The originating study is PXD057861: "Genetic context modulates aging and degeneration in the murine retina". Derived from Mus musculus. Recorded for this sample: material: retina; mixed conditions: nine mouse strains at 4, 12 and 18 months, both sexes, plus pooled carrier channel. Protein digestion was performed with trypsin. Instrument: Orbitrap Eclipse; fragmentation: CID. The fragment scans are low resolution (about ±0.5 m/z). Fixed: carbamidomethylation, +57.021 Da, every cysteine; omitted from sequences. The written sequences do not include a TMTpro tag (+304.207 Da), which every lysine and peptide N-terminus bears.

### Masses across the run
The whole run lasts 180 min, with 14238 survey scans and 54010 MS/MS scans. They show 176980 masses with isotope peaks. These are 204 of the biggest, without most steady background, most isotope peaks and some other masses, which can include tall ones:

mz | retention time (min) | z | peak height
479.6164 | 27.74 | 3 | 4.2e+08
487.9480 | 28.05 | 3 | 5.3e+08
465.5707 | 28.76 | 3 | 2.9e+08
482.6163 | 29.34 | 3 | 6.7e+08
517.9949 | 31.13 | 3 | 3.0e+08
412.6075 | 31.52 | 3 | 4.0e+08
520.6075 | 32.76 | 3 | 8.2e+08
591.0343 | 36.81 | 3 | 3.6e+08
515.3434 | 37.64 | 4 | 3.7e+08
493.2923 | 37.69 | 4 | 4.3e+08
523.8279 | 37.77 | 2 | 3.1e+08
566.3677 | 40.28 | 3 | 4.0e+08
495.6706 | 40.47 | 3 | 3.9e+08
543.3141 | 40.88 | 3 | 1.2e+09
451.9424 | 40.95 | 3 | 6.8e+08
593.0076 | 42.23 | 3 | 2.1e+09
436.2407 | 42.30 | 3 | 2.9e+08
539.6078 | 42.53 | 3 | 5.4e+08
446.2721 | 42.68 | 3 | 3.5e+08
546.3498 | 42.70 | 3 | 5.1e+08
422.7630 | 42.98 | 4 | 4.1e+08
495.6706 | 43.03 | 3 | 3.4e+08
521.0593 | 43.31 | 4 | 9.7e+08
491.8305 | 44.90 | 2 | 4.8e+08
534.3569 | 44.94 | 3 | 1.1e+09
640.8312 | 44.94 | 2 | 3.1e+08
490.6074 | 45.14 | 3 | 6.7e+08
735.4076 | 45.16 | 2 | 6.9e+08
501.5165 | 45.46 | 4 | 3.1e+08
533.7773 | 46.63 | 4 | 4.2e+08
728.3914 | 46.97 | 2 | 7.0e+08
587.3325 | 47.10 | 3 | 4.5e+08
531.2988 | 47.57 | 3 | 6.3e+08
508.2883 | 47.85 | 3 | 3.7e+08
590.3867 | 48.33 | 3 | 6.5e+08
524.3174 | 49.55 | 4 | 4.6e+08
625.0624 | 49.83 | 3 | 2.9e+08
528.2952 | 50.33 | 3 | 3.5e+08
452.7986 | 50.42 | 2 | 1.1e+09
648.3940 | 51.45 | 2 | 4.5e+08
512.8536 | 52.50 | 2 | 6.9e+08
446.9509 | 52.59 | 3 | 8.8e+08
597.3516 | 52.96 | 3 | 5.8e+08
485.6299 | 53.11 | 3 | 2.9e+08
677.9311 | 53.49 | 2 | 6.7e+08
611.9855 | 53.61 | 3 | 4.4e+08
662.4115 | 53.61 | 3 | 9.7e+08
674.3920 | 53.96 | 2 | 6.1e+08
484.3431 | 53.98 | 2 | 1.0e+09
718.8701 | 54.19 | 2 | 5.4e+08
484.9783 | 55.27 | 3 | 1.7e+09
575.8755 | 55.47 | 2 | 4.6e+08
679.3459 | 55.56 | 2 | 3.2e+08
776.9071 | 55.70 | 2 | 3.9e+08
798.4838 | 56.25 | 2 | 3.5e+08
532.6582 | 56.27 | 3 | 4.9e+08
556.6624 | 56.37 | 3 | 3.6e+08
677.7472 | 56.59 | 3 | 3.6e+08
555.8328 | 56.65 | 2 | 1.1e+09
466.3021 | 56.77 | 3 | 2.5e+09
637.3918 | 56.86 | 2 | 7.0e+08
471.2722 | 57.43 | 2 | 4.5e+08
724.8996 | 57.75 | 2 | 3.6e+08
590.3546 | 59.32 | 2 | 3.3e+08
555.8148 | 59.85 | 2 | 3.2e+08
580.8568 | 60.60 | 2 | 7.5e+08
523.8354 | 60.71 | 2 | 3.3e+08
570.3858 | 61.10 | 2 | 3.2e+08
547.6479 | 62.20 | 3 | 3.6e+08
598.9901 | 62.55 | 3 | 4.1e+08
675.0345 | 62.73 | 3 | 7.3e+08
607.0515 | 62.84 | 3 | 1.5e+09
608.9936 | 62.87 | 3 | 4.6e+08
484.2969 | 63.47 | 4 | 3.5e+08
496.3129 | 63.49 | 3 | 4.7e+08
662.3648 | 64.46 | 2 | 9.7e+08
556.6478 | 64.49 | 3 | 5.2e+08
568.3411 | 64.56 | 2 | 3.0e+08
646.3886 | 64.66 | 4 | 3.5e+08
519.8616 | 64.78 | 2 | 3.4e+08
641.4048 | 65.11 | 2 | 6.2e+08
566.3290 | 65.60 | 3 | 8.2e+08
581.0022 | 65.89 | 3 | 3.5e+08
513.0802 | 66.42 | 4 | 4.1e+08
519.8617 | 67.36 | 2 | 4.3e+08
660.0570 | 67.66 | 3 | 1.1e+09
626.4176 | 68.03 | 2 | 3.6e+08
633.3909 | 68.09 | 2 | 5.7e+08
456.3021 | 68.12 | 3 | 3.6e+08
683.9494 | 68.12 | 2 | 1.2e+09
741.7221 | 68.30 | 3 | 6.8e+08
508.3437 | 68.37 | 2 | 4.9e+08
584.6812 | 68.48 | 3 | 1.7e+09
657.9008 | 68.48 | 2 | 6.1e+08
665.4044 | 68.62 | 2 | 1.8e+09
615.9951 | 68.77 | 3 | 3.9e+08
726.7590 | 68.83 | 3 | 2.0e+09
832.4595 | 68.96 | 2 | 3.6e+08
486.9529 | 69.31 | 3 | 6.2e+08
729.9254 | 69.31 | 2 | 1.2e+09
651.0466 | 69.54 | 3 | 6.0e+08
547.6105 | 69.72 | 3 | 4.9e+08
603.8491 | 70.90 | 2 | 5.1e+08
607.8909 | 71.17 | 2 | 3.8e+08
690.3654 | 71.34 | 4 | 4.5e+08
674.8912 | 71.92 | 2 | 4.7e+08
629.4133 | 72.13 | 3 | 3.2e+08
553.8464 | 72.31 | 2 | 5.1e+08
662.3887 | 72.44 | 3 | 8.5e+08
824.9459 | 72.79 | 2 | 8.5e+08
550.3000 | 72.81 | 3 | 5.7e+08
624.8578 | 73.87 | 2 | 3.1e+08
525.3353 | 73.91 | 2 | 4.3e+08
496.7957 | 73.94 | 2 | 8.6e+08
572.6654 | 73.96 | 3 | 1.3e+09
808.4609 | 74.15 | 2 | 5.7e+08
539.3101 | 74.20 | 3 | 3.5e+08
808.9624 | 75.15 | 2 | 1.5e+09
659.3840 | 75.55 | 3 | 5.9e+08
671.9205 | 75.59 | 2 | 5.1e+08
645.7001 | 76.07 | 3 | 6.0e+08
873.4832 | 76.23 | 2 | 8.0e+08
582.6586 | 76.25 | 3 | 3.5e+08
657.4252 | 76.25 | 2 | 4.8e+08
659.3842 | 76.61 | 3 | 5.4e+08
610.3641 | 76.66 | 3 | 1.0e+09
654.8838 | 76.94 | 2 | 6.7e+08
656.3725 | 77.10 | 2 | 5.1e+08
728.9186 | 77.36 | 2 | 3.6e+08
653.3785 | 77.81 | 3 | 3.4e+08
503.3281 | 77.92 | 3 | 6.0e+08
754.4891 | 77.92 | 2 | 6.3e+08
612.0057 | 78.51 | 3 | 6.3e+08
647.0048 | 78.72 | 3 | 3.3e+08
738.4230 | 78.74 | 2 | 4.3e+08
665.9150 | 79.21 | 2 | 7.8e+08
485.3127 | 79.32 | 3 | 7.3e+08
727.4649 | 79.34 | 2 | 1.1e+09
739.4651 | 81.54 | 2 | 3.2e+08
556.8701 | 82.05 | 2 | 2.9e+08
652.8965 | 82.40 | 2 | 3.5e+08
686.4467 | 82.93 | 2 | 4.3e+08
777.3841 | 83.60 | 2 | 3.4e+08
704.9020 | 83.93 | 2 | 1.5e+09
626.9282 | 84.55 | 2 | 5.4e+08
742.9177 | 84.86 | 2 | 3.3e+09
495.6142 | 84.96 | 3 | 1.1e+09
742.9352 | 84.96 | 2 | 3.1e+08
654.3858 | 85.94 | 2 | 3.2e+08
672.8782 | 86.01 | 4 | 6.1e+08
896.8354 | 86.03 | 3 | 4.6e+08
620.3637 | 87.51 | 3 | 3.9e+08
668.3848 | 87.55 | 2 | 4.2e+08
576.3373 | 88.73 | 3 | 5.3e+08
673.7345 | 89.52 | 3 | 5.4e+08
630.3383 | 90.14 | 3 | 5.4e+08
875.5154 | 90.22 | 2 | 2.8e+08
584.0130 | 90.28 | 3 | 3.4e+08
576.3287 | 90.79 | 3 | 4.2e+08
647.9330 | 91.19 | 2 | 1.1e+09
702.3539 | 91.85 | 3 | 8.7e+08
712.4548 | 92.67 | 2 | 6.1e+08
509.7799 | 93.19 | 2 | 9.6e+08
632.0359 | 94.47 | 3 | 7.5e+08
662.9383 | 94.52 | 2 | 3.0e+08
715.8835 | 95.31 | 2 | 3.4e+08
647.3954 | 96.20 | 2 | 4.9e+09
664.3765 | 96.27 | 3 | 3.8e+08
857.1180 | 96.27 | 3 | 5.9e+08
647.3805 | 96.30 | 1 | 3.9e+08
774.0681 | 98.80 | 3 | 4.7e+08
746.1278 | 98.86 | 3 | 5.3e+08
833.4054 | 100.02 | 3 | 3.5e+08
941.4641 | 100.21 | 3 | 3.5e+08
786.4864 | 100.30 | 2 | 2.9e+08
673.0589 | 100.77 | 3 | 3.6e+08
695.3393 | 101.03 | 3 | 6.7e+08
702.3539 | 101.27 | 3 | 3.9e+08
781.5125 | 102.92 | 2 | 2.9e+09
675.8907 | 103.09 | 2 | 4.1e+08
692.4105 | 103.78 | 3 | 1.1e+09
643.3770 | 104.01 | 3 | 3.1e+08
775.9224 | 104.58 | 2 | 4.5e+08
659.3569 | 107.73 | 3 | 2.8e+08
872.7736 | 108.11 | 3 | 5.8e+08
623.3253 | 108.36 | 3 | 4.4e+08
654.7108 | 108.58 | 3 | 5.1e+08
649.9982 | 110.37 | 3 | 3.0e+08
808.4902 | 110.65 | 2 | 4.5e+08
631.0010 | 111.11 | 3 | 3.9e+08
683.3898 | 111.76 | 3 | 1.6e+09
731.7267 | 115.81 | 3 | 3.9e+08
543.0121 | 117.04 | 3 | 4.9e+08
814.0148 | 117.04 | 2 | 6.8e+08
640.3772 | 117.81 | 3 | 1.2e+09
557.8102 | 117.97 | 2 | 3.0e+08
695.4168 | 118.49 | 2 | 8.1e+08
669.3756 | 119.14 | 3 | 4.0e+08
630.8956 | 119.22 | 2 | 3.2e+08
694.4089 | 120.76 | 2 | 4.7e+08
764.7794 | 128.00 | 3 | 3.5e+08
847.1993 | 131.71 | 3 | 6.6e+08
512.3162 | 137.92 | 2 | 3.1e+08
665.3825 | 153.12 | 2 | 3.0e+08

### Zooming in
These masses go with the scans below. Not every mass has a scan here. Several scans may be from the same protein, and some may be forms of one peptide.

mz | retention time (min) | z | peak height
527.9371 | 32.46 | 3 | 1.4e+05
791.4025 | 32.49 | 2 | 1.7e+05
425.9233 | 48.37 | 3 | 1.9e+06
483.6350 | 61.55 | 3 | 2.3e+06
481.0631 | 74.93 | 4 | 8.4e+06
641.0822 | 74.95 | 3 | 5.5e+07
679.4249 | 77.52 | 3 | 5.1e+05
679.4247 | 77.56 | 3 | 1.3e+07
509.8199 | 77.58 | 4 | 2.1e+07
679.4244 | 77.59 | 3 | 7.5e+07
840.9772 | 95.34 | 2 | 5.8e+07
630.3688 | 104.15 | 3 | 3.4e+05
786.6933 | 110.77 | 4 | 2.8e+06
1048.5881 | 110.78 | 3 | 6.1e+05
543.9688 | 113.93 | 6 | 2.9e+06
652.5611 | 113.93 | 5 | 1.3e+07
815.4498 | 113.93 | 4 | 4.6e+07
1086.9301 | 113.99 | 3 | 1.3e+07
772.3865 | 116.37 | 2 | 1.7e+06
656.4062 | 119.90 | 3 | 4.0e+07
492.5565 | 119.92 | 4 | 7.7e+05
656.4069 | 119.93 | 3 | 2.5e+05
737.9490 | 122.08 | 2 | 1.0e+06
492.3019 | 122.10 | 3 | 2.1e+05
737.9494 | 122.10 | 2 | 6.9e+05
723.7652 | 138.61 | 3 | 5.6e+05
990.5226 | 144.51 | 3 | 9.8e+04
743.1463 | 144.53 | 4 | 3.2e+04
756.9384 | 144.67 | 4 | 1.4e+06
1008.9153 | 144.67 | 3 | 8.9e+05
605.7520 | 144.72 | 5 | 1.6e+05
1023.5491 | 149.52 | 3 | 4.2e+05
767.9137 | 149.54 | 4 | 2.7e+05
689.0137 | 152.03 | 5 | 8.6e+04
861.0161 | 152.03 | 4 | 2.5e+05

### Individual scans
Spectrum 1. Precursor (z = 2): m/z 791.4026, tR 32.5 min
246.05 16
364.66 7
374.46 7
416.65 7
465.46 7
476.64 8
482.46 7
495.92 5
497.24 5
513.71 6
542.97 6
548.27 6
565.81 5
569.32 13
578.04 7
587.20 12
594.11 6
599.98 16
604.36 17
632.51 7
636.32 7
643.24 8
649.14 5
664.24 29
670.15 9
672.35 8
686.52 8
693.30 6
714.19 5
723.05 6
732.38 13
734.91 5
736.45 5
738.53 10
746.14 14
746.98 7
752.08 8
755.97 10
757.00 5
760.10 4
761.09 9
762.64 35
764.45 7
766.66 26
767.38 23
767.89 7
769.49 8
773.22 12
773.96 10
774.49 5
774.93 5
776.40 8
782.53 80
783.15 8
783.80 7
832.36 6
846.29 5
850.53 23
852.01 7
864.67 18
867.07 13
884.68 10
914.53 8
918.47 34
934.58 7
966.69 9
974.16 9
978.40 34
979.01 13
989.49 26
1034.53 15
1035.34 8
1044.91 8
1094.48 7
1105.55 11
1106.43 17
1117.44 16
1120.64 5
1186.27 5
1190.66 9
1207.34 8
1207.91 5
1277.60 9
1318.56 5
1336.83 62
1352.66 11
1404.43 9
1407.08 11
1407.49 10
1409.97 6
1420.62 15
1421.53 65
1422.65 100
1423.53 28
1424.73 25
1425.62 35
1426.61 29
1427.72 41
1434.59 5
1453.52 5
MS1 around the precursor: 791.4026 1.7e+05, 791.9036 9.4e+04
Ions assigned: 246.05 -> y_2+ +AR, 604.36 -> y_6+, 732.38 -> y_7+ +Q, 918.47 -> y_9+ +SV, 989.49 -> y_10+ +A, 1117.44 -> y_11+ +Q, 664.24 -> b_3+ +CQA, 850.53 -> b_5+ +SV, 978.40 -> b_6+ +Q, 1106.43 -> b_8+ +GA, 1336.83 -> b_10+ +TE, 1407.49 -> b_11+ +A, 587.20 -> y_6-NH3+, 714.19 -> y_7-H2O+, 832.36 -> b_5-H2O+, 1190.66 -> b_9-NH3+, 1318.56 -> b_10-H2O+, 636.32 -> a_3+, 782.53 -> precursor-H2O++
Sequences that fit: {"CQASVQGATEAR": "99%"}

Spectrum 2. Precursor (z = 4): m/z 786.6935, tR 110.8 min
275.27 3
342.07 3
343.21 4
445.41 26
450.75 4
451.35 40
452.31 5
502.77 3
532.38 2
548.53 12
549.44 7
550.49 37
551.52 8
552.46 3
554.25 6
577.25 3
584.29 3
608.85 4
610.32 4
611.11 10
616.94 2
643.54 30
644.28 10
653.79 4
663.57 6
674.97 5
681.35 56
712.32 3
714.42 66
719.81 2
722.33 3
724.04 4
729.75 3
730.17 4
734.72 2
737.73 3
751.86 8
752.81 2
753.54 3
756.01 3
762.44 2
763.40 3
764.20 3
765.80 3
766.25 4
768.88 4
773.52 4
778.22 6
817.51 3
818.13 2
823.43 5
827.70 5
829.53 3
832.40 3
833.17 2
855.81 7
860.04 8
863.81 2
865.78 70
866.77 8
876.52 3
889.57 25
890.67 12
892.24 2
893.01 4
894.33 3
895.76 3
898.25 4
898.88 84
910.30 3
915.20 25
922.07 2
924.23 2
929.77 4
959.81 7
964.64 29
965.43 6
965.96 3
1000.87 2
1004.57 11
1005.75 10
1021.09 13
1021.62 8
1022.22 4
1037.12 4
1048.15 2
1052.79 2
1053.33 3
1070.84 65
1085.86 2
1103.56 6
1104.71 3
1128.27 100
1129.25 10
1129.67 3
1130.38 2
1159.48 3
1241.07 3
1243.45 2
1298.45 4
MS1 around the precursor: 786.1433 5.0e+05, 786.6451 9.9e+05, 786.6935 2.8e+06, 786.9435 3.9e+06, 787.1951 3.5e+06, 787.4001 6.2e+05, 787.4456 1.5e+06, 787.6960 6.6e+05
Ions assigned: 451.35 -> y_1+ +K, 550.49 -> y_2+ +V, 663.57 -> y_3+ +L, 889.57 -> y_5+ +PE, 445.41 -> y_5++, 1004.57 -> y_6+ +D, 681.35 -> b_9++, 865.78 -> b_13++, 915.20 -> b_14++ +V, 964.64 -> b_15++ +V, 1021.09 -> b_16++ +L, 1070.84 -> b_17++ +V, 1128.27 -> b_18++ +D, 532.38 -> y_2-H2O+, 452.31 -> y_1+ isotope, 551.52 -> y_2+ isotope, 890.67 -> y_5+ isotope
Sequences that fit: {"YVDHVSQVEPVDGVVLVDPELVK": "99%"}

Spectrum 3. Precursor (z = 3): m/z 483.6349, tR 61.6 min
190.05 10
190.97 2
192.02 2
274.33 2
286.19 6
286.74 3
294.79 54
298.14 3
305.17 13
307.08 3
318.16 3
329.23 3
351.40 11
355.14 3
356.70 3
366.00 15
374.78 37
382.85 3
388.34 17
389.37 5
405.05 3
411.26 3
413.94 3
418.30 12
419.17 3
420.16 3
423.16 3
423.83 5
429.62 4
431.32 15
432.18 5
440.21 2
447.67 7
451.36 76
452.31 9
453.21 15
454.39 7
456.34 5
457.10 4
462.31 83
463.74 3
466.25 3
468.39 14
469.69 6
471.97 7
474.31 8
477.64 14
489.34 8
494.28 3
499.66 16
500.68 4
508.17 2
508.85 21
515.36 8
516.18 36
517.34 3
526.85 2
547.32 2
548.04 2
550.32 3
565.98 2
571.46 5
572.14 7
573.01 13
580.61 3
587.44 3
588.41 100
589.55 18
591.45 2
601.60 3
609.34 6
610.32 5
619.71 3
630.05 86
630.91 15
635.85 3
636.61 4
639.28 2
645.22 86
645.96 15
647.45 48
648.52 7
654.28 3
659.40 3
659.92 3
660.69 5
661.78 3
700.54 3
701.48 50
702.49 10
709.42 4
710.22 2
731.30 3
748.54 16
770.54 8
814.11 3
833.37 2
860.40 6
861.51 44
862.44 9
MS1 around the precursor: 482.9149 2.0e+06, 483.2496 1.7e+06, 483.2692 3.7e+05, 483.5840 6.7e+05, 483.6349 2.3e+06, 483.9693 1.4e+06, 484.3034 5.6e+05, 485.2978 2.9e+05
Ions assigned: 451.36 -> y_1+ +K, 748.54 -> y_3+ +CH, 374.78 -> y_3++, 516.18 -> y_6++ +AVL, 418.30 -> b_1+ +I, 489.34 -> b_2+ +A, 701.48 -> b_4+ +VL, 351.40 -> b_4++, 294.79 -> y_2++ or b_3++, 431.32 -> y_4++ or b_5++, 588.41 -> y_2+ or b_3+, 861.51 -> y_4+ or b_5+, 477.64 -> precursor-H2O+++, 419.17 -> b_1+ isotope, 452.31 -> y_1+ isotope, 702.49 -> b_4+ isotope
Sequences that fit: {"IAVLCHK": "99%"}

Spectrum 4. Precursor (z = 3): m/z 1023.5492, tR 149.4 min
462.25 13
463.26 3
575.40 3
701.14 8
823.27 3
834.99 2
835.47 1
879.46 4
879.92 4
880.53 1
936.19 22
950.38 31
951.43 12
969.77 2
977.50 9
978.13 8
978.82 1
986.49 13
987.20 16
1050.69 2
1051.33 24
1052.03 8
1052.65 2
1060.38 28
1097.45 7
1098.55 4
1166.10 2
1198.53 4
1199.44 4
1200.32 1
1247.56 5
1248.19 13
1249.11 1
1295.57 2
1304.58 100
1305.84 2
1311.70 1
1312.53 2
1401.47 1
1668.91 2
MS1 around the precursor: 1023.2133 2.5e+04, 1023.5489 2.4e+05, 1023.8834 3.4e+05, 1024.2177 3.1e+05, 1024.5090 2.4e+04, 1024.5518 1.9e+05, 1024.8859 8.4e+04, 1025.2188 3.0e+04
Ions assigned: 462.25 -> y_4+, 575.40 -> y_5+ +L, 950.38 -> y_8+ +PDY, 1097.45 -> y_9+ +F, 1198.53 -> y_10+ +T, 1311.70 -> y_11+ +L, 1668.91 -> y_14+ +PFL, 701.14 -> b_7++, 823.27 -> b_9++ +PF, 879.92 -> b_10++ +L, 936.19 -> b_11++ +L, 986.49 -> b_12++ +T, 1060.38 -> b_13++ +F, 1166.10 -> b_15++ +PD, 1247.56 -> b_16++ +Y, 1304.58 -> b_17++ +L, 977.50 -> b_12-H2O++, 1051.33 -> b_13-H2O++, 463.26 -> y_4+ isotope, 951.43 -> y_8+ isotope, 1098.55 -> y_9+ isotope, 1199.44 -> y_10+ isotope
Sequences that fit: {"KLGDNTYPFLLTFPDYLPCSV": "90%"}

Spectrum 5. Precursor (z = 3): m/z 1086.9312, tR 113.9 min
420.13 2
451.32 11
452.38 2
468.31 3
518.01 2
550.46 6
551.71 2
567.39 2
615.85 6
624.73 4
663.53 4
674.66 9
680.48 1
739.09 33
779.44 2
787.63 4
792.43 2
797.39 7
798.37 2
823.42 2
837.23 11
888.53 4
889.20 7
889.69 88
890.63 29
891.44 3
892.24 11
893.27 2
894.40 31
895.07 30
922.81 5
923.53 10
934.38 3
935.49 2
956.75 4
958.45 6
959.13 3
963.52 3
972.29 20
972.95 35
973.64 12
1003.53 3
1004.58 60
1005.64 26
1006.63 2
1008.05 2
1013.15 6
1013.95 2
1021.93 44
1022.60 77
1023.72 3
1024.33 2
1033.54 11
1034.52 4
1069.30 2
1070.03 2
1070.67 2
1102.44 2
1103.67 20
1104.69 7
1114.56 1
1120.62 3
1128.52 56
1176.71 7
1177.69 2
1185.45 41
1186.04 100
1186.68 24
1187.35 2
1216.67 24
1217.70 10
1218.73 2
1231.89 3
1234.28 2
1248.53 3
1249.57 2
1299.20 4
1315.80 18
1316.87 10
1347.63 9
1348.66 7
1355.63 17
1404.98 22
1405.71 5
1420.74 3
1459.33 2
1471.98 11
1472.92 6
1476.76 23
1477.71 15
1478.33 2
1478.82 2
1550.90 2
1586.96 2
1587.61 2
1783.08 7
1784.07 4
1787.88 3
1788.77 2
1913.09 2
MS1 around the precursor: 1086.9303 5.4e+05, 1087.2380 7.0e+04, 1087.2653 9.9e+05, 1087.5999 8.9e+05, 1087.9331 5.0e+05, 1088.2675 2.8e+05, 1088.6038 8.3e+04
Relative to scan 2, the neutral mass is about 115.03 Da heavier. The peaks in common include that scan's y_1+, y_2+, y_3+, y_5+ and y_6+. Shifted by that mass, divided by the ion's charge: that scan's b_9++ to 739.09 (b_10++ here), b_14++ to 972.95 (b_15++ here), b_15++ to 1021.93 (b_16++ here), b_17++ to 1128.52 (b_18++ here), b_18++ to 1186.04 (b_19++ here).
Ions assigned: 451.32 -> y_1+ +K, 550.46 -> y_2+ +V, 663.53 -> y_3+ +L, 792.43 -> y_4+ +E, 889.69 -> y_5+ +P, 1004.58 -> y_6+ +D, 1103.67 -> y_7+ +V, 1216.67 -> y_8+ +L, 1315.80 -> y_9+ +V, 1471.98 -> y_11+ +GV, 1586.96 -> y_12+ +D, 1783.08 -> y_14+ +PV, 892.24 -> y_14++, 956.75 -> y_15++ +E, 1231.89 -> y_20++, 420.13 -> b_1+ +D, 797.39 -> b_4+ +YVD, 934.38 -> b_5+ +H, 1033.54 -> b_6+ +V, 1120.62 -> b_7+ +S, 1248.53 -> b_8+ +Q, 1347.63 -> b_9+ +V, 674.66 -> b_9++, 1476.76 -> b_10+ +E, 739.09 -> b_10++, 837.23 -> b_12++ +PV, 1787.88 -> b_13+ +D, 894.40 -> b_13++, 972.95 -> b_15++ +GV, 1021.93 -> b_16++ +V, 1128.52 -> b_18++ +LV, 1186.04 -> b_19++ +D, 1234.28 -> b_20++ +P, 1355.63 -> b_22++ +EL, 1404.98 -> b_23++ +V, 963.52 -> b_15-H2O++, 1013.15 -> b_16-H2O++, 1176.71 -> b_19-H2O++, 452.38 -> y_1+ isotope, 798.37 -> b_4+ isotope, 890.63 -> y_5+ isotope, 935.49 -> b_5+ isotope, 1005.64 -> y_6+ isotope, 1034.52 -> b_6+ isotope, 1217.70 -> y_8+ isotope, 1249.57 -> b_8+ isotope, 1316.87 -> y_9+ isotope, 1348.66 -> b_9+ isotope, 1472.92 -> y_11+ isotope, 1477.71 -> b_10+ isotope, 1784.07 -> y_14+ isotope, 1788.77 -> b_13+ isotope
Sequences that fit: {"DYVDHVSQVEPVDGVVLVDPELVK": "99%"}

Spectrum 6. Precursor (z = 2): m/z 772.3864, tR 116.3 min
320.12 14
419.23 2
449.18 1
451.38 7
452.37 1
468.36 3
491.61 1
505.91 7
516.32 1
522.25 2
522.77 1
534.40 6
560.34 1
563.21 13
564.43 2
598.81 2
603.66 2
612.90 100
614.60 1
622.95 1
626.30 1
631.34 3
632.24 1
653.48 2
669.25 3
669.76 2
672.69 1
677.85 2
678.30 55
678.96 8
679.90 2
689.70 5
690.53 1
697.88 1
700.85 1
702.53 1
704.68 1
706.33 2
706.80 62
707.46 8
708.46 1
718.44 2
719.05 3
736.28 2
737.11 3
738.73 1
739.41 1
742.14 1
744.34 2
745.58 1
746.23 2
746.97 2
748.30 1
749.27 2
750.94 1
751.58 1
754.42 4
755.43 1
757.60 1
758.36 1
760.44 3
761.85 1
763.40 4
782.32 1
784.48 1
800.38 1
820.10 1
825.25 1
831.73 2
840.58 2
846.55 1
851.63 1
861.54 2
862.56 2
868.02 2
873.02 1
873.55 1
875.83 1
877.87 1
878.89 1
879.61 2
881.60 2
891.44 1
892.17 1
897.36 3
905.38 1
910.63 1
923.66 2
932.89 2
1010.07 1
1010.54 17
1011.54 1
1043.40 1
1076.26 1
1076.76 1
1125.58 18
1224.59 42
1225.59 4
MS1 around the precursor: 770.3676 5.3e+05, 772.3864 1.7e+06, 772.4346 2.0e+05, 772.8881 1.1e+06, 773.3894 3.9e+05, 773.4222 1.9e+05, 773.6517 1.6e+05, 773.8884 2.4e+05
Ions assigned: 320.12 -> y_3+ +MGL, 534.40 -> y_5+ +DV, 468.36 -> b_1+ +Y, 897.36 -> b_5+, 1010.54 -> b_6+ +I, 1125.58 -> b_7+ +D, 1224.59 -> b_8+ +V, 879.61 -> b_5-H2O+, 754.42 -> a_4+, 763.40 -> precursor-H2O++, 1011.54 -> b_6+ isotope, 1225.59 -> b_8+ isotope
Sequences that fit: {"YGQEDIDVMGL": "99%"}

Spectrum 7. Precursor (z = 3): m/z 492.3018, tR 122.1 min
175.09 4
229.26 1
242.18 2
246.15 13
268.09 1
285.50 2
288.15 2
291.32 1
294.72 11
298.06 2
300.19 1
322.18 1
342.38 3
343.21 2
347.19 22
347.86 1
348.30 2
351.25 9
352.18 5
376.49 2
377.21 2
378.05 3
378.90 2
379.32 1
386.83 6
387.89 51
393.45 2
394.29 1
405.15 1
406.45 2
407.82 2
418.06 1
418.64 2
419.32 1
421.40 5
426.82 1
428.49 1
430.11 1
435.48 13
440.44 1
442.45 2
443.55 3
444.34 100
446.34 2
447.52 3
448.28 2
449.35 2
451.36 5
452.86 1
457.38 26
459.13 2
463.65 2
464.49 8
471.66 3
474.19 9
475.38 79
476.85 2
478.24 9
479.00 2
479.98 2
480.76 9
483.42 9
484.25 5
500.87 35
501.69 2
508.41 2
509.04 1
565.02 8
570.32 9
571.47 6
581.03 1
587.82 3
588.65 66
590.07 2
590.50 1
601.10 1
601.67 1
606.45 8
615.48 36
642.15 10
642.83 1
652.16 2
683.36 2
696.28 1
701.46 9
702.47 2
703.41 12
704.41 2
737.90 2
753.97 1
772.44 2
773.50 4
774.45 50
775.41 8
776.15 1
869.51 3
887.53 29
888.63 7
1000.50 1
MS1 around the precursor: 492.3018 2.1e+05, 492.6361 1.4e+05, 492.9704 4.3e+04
Ions assigned: 175.09 -> y_1+ +R, 246.15 -> y_2+ +A, 347.19 -> y_3+ +T, 294.72 -> y_5++ +LQ, 701.46 -> y_6+ +L, 351.25 -> y_6++, 772.44 -> y_7+ +A, 386.83 -> y_7++, 703.41 -> b_4+, 774.45 -> b_5+ +A, 387.89 -> b_5++, 565.02 -> b_8++ +LLQ, 615.48 -> b_9++ +T, 457.38 -> b_2-H2O+, 606.45 -> b_9-H2O++, 642.15 -> b_10-H2O++, 435.48 -> b_6-H2O++ or y_8-H2O++, 444.34 -> y_8++ or b_6++, 475.38 -> b_2+ or y_4+, 500.87 -> y_9++ or b_7++, 570.32 -> y_5-H2O+ or b_3-H2O+, 887.53 -> y_8+ or b_6+, 702.47 -> y_6+ isotope, 704.41 -> b_4+ isotope, 775.41 -> b_5+ isotope
Sequences that fit: {"GILDALLQTAR": "99%"}

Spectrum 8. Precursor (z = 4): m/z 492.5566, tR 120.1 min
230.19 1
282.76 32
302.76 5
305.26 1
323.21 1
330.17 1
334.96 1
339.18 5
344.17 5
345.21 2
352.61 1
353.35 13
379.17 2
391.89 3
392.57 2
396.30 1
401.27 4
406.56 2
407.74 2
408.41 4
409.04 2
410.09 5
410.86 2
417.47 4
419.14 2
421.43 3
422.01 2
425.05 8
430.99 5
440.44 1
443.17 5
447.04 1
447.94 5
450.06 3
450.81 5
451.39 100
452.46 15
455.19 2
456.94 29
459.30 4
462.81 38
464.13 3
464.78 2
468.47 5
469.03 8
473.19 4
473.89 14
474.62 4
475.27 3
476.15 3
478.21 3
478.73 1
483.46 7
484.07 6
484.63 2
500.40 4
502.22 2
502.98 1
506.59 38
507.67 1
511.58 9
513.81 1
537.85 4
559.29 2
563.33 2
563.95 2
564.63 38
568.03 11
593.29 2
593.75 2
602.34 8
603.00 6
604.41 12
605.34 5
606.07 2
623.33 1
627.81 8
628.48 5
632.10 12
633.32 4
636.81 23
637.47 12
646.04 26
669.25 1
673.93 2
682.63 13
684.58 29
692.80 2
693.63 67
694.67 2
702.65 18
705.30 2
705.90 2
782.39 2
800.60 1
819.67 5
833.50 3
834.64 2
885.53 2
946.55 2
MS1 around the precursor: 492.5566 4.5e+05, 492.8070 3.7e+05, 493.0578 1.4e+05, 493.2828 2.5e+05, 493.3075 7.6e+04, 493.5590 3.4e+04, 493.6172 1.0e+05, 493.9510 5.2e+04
Ions assigned: 451.39 -> y_1+ +K, 564.63 -> y_2+ +L, 282.76 -> y_2++, 511.58 -> y_6++, 568.03 -> y_7++ +L, 632.10 -> y_8++ +Q, 682.63 -> y_9++ +T, 604.41 -> b_3+ +SVL, 353.35 -> b_4++ +T, 833.50 -> b_5+ +Q, 473.89 -> b_6++ +L, 602.34 -> b_8++ +QE, 646.04 -> b_9++ +S, 702.65 -> b_10++ +L, 636.81 -> b_9-H2O++, 693.63 -> b_10-H2O++, 452.46 -> y_1+ isotope, 605.34 -> b_3+ isotope, 834.64 -> b_5+ isotope
Sequences that fit: {"SVLTQLQESLLK": "99%"}

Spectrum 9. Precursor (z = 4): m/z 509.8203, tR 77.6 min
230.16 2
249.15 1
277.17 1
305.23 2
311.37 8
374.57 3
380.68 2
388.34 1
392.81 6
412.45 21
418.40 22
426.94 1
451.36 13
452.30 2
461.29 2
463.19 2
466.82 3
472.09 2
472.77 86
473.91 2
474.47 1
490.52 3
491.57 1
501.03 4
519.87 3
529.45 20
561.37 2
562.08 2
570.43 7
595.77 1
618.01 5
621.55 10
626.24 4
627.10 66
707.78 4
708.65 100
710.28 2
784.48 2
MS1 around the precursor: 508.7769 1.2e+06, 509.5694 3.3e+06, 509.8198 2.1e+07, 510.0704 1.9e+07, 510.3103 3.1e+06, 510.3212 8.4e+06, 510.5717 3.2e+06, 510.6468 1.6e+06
Ions assigned: 451.36 -> y_1+ +K, 621.55 -> y_3+ +LG, 311.37 -> y_3++, 392.81 -> y_4++ +Y, 519.87 -> b_4++, 570.43 -> b_5++ +T, 627.10 -> b_6++ +I, 708.65 -> b_7++ +Y, 561.37 -> b_5-H2O++, 618.01 -> b_6-H2O++, 452.30 -> y_1+ isotope
Sequences that fit: {"DKSVTIYLGK": "99%"}

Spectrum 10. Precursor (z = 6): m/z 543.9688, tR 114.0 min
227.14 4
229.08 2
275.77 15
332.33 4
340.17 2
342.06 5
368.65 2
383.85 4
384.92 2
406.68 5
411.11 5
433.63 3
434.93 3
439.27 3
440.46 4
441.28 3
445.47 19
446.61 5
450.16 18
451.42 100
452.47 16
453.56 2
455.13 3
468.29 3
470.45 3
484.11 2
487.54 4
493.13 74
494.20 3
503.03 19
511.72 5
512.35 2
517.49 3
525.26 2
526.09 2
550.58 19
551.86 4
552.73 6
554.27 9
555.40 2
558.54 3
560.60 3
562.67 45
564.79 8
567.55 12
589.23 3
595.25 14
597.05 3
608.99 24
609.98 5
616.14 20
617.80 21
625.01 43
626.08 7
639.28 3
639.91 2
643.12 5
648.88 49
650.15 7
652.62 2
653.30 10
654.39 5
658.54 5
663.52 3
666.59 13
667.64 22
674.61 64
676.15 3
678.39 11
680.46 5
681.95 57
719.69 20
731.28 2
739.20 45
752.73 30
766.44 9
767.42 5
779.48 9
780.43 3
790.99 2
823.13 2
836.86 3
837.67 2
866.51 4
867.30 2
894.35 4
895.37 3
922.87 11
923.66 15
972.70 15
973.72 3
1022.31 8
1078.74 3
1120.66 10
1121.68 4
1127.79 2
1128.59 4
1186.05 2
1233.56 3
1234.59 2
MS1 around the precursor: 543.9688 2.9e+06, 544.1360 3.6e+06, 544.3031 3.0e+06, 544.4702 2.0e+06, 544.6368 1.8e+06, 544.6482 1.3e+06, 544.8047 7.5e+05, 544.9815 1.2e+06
The same neutral mass as scan 5, in a different charge state and at about the same time. Shared peaks include scan 5's b_7+, b_9++, b_10++, b_15++, y_1+, y_2+ and y_3+.
Ions assigned: 451.42 -> y_1+ +K, 550.58 -> y_2+ +V, 275.77 -> y_2++, 663.52 -> y_3+ +L, 445.47 -> y_5++ +PE, 503.03 -> y_6++ +D, 608.99 -> y_8++ +LV, 1120.66 -> b_7+, 625.01 -> b_8++ +Q, 674.61 -> b_9++ +V, 739.20 -> b_10++ +E, 922.87 -> b_14++, 972.70 -> b_15++ +V, 1078.74 -> b_17++ +VL, 779.48 -> b_4-H2O+, 452.47 -> y_1+ isotope, 780.43 -> b_4-H2O+ isotope, 1121.68 -> b_7+ isotope
Sequences that fit: {"DYVDHVSQVEPVDGVVLVDPELVK": "99%"}

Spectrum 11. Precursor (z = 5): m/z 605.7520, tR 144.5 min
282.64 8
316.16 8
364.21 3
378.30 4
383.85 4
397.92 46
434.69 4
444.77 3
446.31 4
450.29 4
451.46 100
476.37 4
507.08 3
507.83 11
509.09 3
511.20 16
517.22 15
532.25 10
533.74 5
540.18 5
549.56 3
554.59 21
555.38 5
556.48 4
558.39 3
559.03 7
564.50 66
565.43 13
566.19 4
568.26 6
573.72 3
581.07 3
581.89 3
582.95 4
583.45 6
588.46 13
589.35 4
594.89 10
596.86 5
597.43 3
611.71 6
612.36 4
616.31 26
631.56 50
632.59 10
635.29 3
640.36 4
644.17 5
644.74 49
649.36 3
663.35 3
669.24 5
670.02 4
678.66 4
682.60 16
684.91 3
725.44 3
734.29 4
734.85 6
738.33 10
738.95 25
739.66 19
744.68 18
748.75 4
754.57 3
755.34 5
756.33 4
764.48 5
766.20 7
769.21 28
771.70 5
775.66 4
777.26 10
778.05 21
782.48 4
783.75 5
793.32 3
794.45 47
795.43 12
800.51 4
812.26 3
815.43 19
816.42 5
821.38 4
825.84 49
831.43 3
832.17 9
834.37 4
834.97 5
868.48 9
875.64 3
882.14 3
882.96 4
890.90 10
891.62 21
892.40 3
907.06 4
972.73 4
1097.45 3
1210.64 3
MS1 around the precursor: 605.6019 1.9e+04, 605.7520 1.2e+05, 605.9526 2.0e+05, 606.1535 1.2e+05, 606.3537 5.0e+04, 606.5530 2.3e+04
Compared with scan 8, the neutral mass is about 1057.53 Da heavier. Recurring here: scan 8's y_1+, y_2+ and y_9++.
Ions assigned: 451.46 -> y_1+ +K, 564.50 -> y_2+ +L, 764.48 -> y_4+ +SL, 682.60 -> y_9++, 738.95 -> y_10++ +L, 532.25 -> b_2+ +VQ, 631.56 -> b_3+ +V, 794.45 -> b_4+ +Y, 397.92 -> b_4++, 891.62 -> b_5+ +P, 875.64 -> y_5-H2O+, 565.43 -> y_2+ isotope, 632.59 -> b_3+ isotope, 795.43 -> b_4+ isotope
Sequences that fit: {"VQVYPPVGAM(+15.99)SVLTQLQESLLK": "95%"}

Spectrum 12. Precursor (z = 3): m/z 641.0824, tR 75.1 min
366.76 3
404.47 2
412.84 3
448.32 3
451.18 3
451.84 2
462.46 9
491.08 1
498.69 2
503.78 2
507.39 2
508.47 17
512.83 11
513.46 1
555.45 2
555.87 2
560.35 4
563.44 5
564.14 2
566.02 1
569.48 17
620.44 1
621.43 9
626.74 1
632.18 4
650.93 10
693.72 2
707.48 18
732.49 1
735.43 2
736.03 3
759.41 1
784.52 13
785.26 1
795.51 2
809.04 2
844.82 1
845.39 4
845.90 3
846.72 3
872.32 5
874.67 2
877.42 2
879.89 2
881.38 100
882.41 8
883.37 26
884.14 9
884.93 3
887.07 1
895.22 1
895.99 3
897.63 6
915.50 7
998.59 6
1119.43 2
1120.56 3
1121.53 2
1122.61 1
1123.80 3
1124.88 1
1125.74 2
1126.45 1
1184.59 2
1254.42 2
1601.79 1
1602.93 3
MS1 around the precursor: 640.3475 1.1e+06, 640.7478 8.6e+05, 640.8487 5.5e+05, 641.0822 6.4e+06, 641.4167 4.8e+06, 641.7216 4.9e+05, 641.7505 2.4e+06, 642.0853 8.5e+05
Compared with scan 9, this peptide measures about 115.03 Da lighter. The peaks in common include scan 9's y_3+. Moved by the same mass, divided by the ion's charge: that scan's b_4++ to 462.46 (b_3++ here), b_5++ to 512.83 (b_4++ here), b_6++ to 569.48 (b_5++ here), b_7++ to 650.93 (b_6++ here).
Ions assigned: 508.47 -> y_2+ +GK, 621.43 -> y_3+ +L, 784.52 -> y_4+ +Y, 897.63 -> y_5+ +I, 998.59 -> y_6+ +T, 1184.59 -> y_8+ +SV, 412.84 -> b_2++ +KS, 462.46 -> b_3++ +V, 512.83 -> b_4++ +T, 569.48 -> b_5++ +I, 650.93 -> b_6++ +Y, 707.48 -> b_7++ +L, 736.03 -> b_8++ +G, 560.35 -> b_5-H2O++
Sequences that fit: {"KSVTIYLGK": "99%"}

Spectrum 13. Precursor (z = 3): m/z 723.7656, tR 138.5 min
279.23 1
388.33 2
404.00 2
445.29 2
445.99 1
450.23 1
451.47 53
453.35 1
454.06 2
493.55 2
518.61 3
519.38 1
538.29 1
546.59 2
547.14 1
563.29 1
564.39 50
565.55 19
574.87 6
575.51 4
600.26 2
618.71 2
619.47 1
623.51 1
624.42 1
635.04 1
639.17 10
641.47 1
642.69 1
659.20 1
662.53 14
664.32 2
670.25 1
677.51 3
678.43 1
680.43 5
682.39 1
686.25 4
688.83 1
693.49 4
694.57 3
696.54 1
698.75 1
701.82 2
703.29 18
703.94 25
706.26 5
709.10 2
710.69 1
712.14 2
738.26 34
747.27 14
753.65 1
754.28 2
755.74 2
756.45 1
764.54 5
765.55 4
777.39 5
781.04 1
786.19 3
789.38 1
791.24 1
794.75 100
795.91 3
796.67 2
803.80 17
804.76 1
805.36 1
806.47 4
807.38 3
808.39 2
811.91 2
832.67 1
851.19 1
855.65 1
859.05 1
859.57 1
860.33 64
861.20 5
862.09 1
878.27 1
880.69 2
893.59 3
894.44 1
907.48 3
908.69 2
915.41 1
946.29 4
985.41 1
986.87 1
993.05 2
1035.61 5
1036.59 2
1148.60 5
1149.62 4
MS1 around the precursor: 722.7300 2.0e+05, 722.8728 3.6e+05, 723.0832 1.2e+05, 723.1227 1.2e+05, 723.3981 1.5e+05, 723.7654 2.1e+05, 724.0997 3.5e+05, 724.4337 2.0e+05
Against scan 8, this peptide measures about 202.08 Da heavier. The peaks in common include that scan's y_1+ and y_2+. Moved by the same mass, divided by the ion's charge: that scan's b_3+ to 806.47 (b_5+ here), b_5+ to 1035.61 (b_7+ here), b_6++ to 574.87 (b_8++ here), b_8++ to 703.29 (b_10++ here), b_9++ to 747.27 (b_11++ here).
Ions assigned: 451.47 -> y_1+ +K, 564.39 -> y_2+ +L, 677.51 -> y_3+ +L, 764.54 -> y_4+ +S, 893.59 -> y_5+ +E, 693.49 -> b_4+, 806.47 -> b_5+ +L, 907.48 -> b_6+ +T, 1035.61 -> b_7+ +Q, 518.61 -> b_7++, 1148.60 -> b_8+ +L, 574.87 -> b_8++, 639.17 -> b_9++ +Q, 703.29 -> b_10++ +E, 747.27 -> b_11++ +S, 803.80 -> b_12++ +L, 860.33 -> b_13++ +L, 794.75 -> b_12-H2O++, 565.55 -> y_2+ isotope, 678.43 -> y_3+ isotope, 894.44 -> y_5+ isotope, 1036.59 -> b_7+ isotope, 1149.62 -> b_8+ isotope
Sequences that fit: {"AMSVLTQLQESLLK": "99%"}

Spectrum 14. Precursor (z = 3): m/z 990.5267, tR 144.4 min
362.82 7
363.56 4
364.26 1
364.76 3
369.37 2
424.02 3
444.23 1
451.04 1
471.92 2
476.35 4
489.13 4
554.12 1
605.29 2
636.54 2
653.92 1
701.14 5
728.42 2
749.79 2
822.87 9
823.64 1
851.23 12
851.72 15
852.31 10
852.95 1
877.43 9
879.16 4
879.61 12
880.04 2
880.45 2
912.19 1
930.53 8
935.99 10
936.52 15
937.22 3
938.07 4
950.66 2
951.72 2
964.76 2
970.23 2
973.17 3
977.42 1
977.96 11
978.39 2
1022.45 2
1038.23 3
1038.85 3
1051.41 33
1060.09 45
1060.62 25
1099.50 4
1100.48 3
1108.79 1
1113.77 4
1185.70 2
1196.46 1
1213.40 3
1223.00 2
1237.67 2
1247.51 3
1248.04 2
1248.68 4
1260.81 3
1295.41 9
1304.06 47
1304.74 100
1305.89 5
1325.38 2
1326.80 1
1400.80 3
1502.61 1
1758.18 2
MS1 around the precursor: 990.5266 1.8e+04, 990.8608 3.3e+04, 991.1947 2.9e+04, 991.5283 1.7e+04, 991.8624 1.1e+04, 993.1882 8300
Relative to scan 4, this peptide measures about 99.07 Da lighter. Recurring here: that scan's b_7++, b_11++, b_13++ and b_16++. Moved by the same mass: that scan's y_5+ to 476.35 (y_4+ here), y_8+ to 851.72 (y_7+ here), y_10+ to 1099.50 (y_9+ here).
Ions assigned: 476.35 -> y_4+, 851.72 -> y_7+ +PDY, 1099.50 -> y_9+ +TF, 369.37 -> b_1++ +K, 1400.80 -> b_7+, 701.14 -> b_7++, 749.79 -> b_8++ +P, 1758.18 -> b_10+ +FL, 936.52 -> b_11++ +L, 1060.09 -> b_13++ +TF, 1248.04 -> b_16++ +PDY, 1304.06 -> b_17++ +L, 977.96 -> b_12-H2O++, 1051.41 -> b_13-H2O++, 1295.41 -> b_17-H2O++, 822.87 -> b_9++ or a_2+, 879.61 -> b_10++ or a_3+, 1100.48 -> y_9+ isotope
Sequences that fit: {"KLGDNTYPFLLTFPDYLPCS": "99%"}

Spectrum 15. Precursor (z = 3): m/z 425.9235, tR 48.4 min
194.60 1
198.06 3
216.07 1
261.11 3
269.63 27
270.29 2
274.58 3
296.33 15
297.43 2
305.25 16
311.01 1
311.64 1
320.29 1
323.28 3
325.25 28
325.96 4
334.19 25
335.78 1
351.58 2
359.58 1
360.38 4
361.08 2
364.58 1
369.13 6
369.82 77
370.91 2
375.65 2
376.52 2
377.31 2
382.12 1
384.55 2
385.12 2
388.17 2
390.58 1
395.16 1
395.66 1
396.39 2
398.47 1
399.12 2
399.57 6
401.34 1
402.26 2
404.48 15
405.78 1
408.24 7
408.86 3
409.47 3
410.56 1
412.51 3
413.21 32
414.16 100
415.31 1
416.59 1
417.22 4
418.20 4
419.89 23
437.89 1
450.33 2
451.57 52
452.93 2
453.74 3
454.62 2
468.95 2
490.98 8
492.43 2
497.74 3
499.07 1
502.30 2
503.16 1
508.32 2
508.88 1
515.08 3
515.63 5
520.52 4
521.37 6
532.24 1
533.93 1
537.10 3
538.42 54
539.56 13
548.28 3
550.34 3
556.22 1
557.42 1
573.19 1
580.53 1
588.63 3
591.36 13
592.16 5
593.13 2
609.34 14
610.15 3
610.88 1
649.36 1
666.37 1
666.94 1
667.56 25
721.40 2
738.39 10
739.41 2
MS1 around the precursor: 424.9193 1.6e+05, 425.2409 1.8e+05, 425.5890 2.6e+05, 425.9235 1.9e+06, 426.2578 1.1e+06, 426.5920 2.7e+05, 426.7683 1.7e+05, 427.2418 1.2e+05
Ions assigned: 451.57 -> y_1+ +K, 609.34 -> y_3+ +GT, 305.25 -> y_3++, 667.56 -> b_4+, 413.21 -> b_6++ +GT, 404.48 -> b_6-H2O++, 334.19 -> y_4++ or b_4++, 610.15 -> y_3+ isotope
Sequences that fit: {"TFGGGTK": "75%"}

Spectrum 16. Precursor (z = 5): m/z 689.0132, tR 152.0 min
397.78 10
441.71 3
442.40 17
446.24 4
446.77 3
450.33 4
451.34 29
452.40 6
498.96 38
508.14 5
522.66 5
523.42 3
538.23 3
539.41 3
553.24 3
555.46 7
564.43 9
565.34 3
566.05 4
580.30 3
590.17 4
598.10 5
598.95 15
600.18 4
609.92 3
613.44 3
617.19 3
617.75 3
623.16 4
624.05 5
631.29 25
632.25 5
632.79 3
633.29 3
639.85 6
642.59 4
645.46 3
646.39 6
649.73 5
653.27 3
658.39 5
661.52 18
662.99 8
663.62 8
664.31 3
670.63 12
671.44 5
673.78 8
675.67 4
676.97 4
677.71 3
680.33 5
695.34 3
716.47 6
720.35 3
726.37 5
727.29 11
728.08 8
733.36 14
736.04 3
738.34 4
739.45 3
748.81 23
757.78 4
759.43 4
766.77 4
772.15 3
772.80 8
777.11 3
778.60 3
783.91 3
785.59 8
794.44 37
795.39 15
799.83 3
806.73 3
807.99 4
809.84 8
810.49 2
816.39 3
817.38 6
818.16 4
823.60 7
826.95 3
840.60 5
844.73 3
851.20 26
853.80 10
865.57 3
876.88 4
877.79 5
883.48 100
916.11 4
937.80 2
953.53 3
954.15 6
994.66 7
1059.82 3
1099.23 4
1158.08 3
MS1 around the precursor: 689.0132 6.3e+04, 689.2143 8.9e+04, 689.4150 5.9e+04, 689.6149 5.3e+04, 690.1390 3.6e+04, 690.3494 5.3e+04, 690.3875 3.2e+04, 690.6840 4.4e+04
Relative to scan 11, the neutral mass is about 416.31 Da heavier. Shared peaks include that scan's b_3+, b_4+, b_4++ and y_1+.
Ions assigned: 451.34 -> y_1+ +K, 883.48 -> y_2+ +K, 442.40 -> y_2++, 498.96 -> y_3++ +L, 598.95 -> y_5++ +SL, 785.59 -> y_16+++, 851.20 -> y_18+++ +PV, 631.29 -> b_3+ +VQV, 794.44 -> b_4+ +Y, 397.78 -> b_4++, 673.78 -> b_10++, 452.40 -> y_1+ isotope, 632.25 -> b_3+ isotope, 795.39 -> b_4+ isotope
Sequences that fit: {"VQVYPPVGAMSVLTQLQESLLKK": "99%"}

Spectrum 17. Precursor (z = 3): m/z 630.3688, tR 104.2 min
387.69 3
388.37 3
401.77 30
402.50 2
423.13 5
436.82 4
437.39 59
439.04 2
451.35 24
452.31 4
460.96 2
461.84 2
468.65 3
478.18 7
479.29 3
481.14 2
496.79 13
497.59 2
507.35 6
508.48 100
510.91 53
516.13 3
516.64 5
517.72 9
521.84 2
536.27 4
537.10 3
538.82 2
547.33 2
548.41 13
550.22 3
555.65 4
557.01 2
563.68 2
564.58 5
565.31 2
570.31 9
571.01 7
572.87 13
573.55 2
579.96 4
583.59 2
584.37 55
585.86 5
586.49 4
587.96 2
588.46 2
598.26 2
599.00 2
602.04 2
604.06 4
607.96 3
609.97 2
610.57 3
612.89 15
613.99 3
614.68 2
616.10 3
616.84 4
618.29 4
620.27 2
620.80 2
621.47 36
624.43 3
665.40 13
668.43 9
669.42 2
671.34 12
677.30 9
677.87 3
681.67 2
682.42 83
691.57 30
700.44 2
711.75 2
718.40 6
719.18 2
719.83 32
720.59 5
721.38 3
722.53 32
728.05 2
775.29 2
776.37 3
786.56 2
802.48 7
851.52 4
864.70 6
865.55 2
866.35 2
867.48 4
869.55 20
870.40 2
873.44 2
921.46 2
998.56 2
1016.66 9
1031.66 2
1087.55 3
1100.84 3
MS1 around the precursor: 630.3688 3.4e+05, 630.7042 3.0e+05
Ions assigned: 451.35 -> y_1+ +K, 508.48 -> y_2+ +G, 621.47 -> y_3+ +I, 722.53 -> y_4+ +T, 869.55 -> y_5+ +F, 1016.66 -> y_6+ +F, 612.89 -> y_8++ +HA, 665.40 -> b_3+ +NVF, 802.48 -> b_4+ +H, 401.77 -> b_4++, 873.44 -> b_5+ +A, 437.39 -> b_5++, 510.91 -> b_6++ +F, 584.37 -> b_7++ +F, 691.57 -> b_9++ +TI, 719.83 -> b_10++ +G, 682.42 -> b_9-H2O++, 452.31 -> y_1+ isotope, 870.40 -> y_5+ isotope
Sequences that fit: {"NVFHAFFTIGK": "99%"}

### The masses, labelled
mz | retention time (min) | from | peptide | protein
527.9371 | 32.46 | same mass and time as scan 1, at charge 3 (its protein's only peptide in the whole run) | CQASVQGATEAR | Pomgnt2 (rests on one peptide)
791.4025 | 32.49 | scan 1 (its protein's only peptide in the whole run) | CQASVQGATEAR | Pomgnt2 (rests on one peptide)
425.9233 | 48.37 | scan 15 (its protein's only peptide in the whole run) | TFGGGTK (uncertain) | Ig kappa chain V-III region PC 6684 (P01670) (or a close relative), if the peptide is right (rests on one peptide)
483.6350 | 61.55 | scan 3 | IAVLCHK | Amph
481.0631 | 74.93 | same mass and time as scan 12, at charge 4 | KSVTIYLGK | Sag
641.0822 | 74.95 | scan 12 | KSVTIYLGK | Sag
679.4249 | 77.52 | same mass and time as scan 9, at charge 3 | DKSVTIYLGK | Sag
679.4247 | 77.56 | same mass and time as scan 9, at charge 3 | DKSVTIYLGK | Sag
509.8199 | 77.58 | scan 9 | DKSVTIYLGK | Sag
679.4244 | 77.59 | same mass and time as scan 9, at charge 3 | DKSVTIYLGK | Sag
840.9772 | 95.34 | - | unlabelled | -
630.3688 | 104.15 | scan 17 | NVFHAFFTIGK | Slc25a35
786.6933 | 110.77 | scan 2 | YVDHVSQVEPVDGVVLVDPELVK | Sag
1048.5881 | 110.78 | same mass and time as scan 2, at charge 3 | YVDHVSQVEPVDGVVLVDPELVK | Sag
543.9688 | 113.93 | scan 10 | DYVDHVSQVEPVDGVVLVDPELVK | Sag
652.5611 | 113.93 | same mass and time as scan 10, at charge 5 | DYVDHVSQVEPVDGVVLVDPELVK | Sag
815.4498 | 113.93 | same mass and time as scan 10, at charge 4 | DYVDHVSQVEPVDGVVLVDPELVK | Sag
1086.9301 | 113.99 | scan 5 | DYVDHVSQVEPVDGVVLVDPELVK | Sag
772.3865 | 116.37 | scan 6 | YGQEDIDVMGL | Sag
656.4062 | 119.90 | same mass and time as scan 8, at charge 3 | SVLTQLQESLLK | Sag
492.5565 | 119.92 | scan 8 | SVLTQLQESLLK | Sag
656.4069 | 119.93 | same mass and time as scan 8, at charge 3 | SVLTQLQESLLK | Sag
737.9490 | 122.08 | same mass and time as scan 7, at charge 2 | GILDALLQTAR | Slc25a35
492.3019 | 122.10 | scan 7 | GILDALLQTAR | Slc25a35
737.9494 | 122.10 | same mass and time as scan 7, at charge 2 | GILDALLQTAR | Slc25a35
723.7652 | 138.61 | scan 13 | AMSVLTQLQESLLK | Sag
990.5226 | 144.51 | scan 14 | KLGDNTYPFLLTFPDYLPCS | Sag
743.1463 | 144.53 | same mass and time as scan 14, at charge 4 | KLGDNTYPFLLTFPDYLPCS | Sag
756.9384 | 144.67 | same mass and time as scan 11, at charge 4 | VQVYPPVGAM(+15.99)SVLTQLQESLLK | Sag
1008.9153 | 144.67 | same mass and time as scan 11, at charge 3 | VQVYPPVGAM(+15.99)SVLTQLQESLLK | Sag
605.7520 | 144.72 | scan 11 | VQVYPPVGAM(+15.99)SVLTQLQESLLK | Sag
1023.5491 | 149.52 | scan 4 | KLGDNTYPFLLTFPDYLPCSV | Sag
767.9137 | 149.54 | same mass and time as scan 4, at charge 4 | KLGDNTYPFLLTFPDYLPCSV | Sag
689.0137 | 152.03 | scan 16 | VQVYPPVGAMSVLTQLQESLLKK | Sag
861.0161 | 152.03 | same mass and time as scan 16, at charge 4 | VQVYPPVGAMSVLTQLQESLLKK | Sag

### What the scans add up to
- Scans 2, 4, 5, 6, 8, 9, 10, 11, 12, 13, 14 and 16: 11 peptides of S-arrestin (Sag, P20443). These scans cover residues 20-29, 31-54, 68-78 and 89-131 of its 403 residues.
- Scans 7 and 17: 2 peptides of Solute carrier family 25 member 35 (Slc25a35, Q5SWT3). These scans cover residues 45-55 and 249-259 of its 300 residues.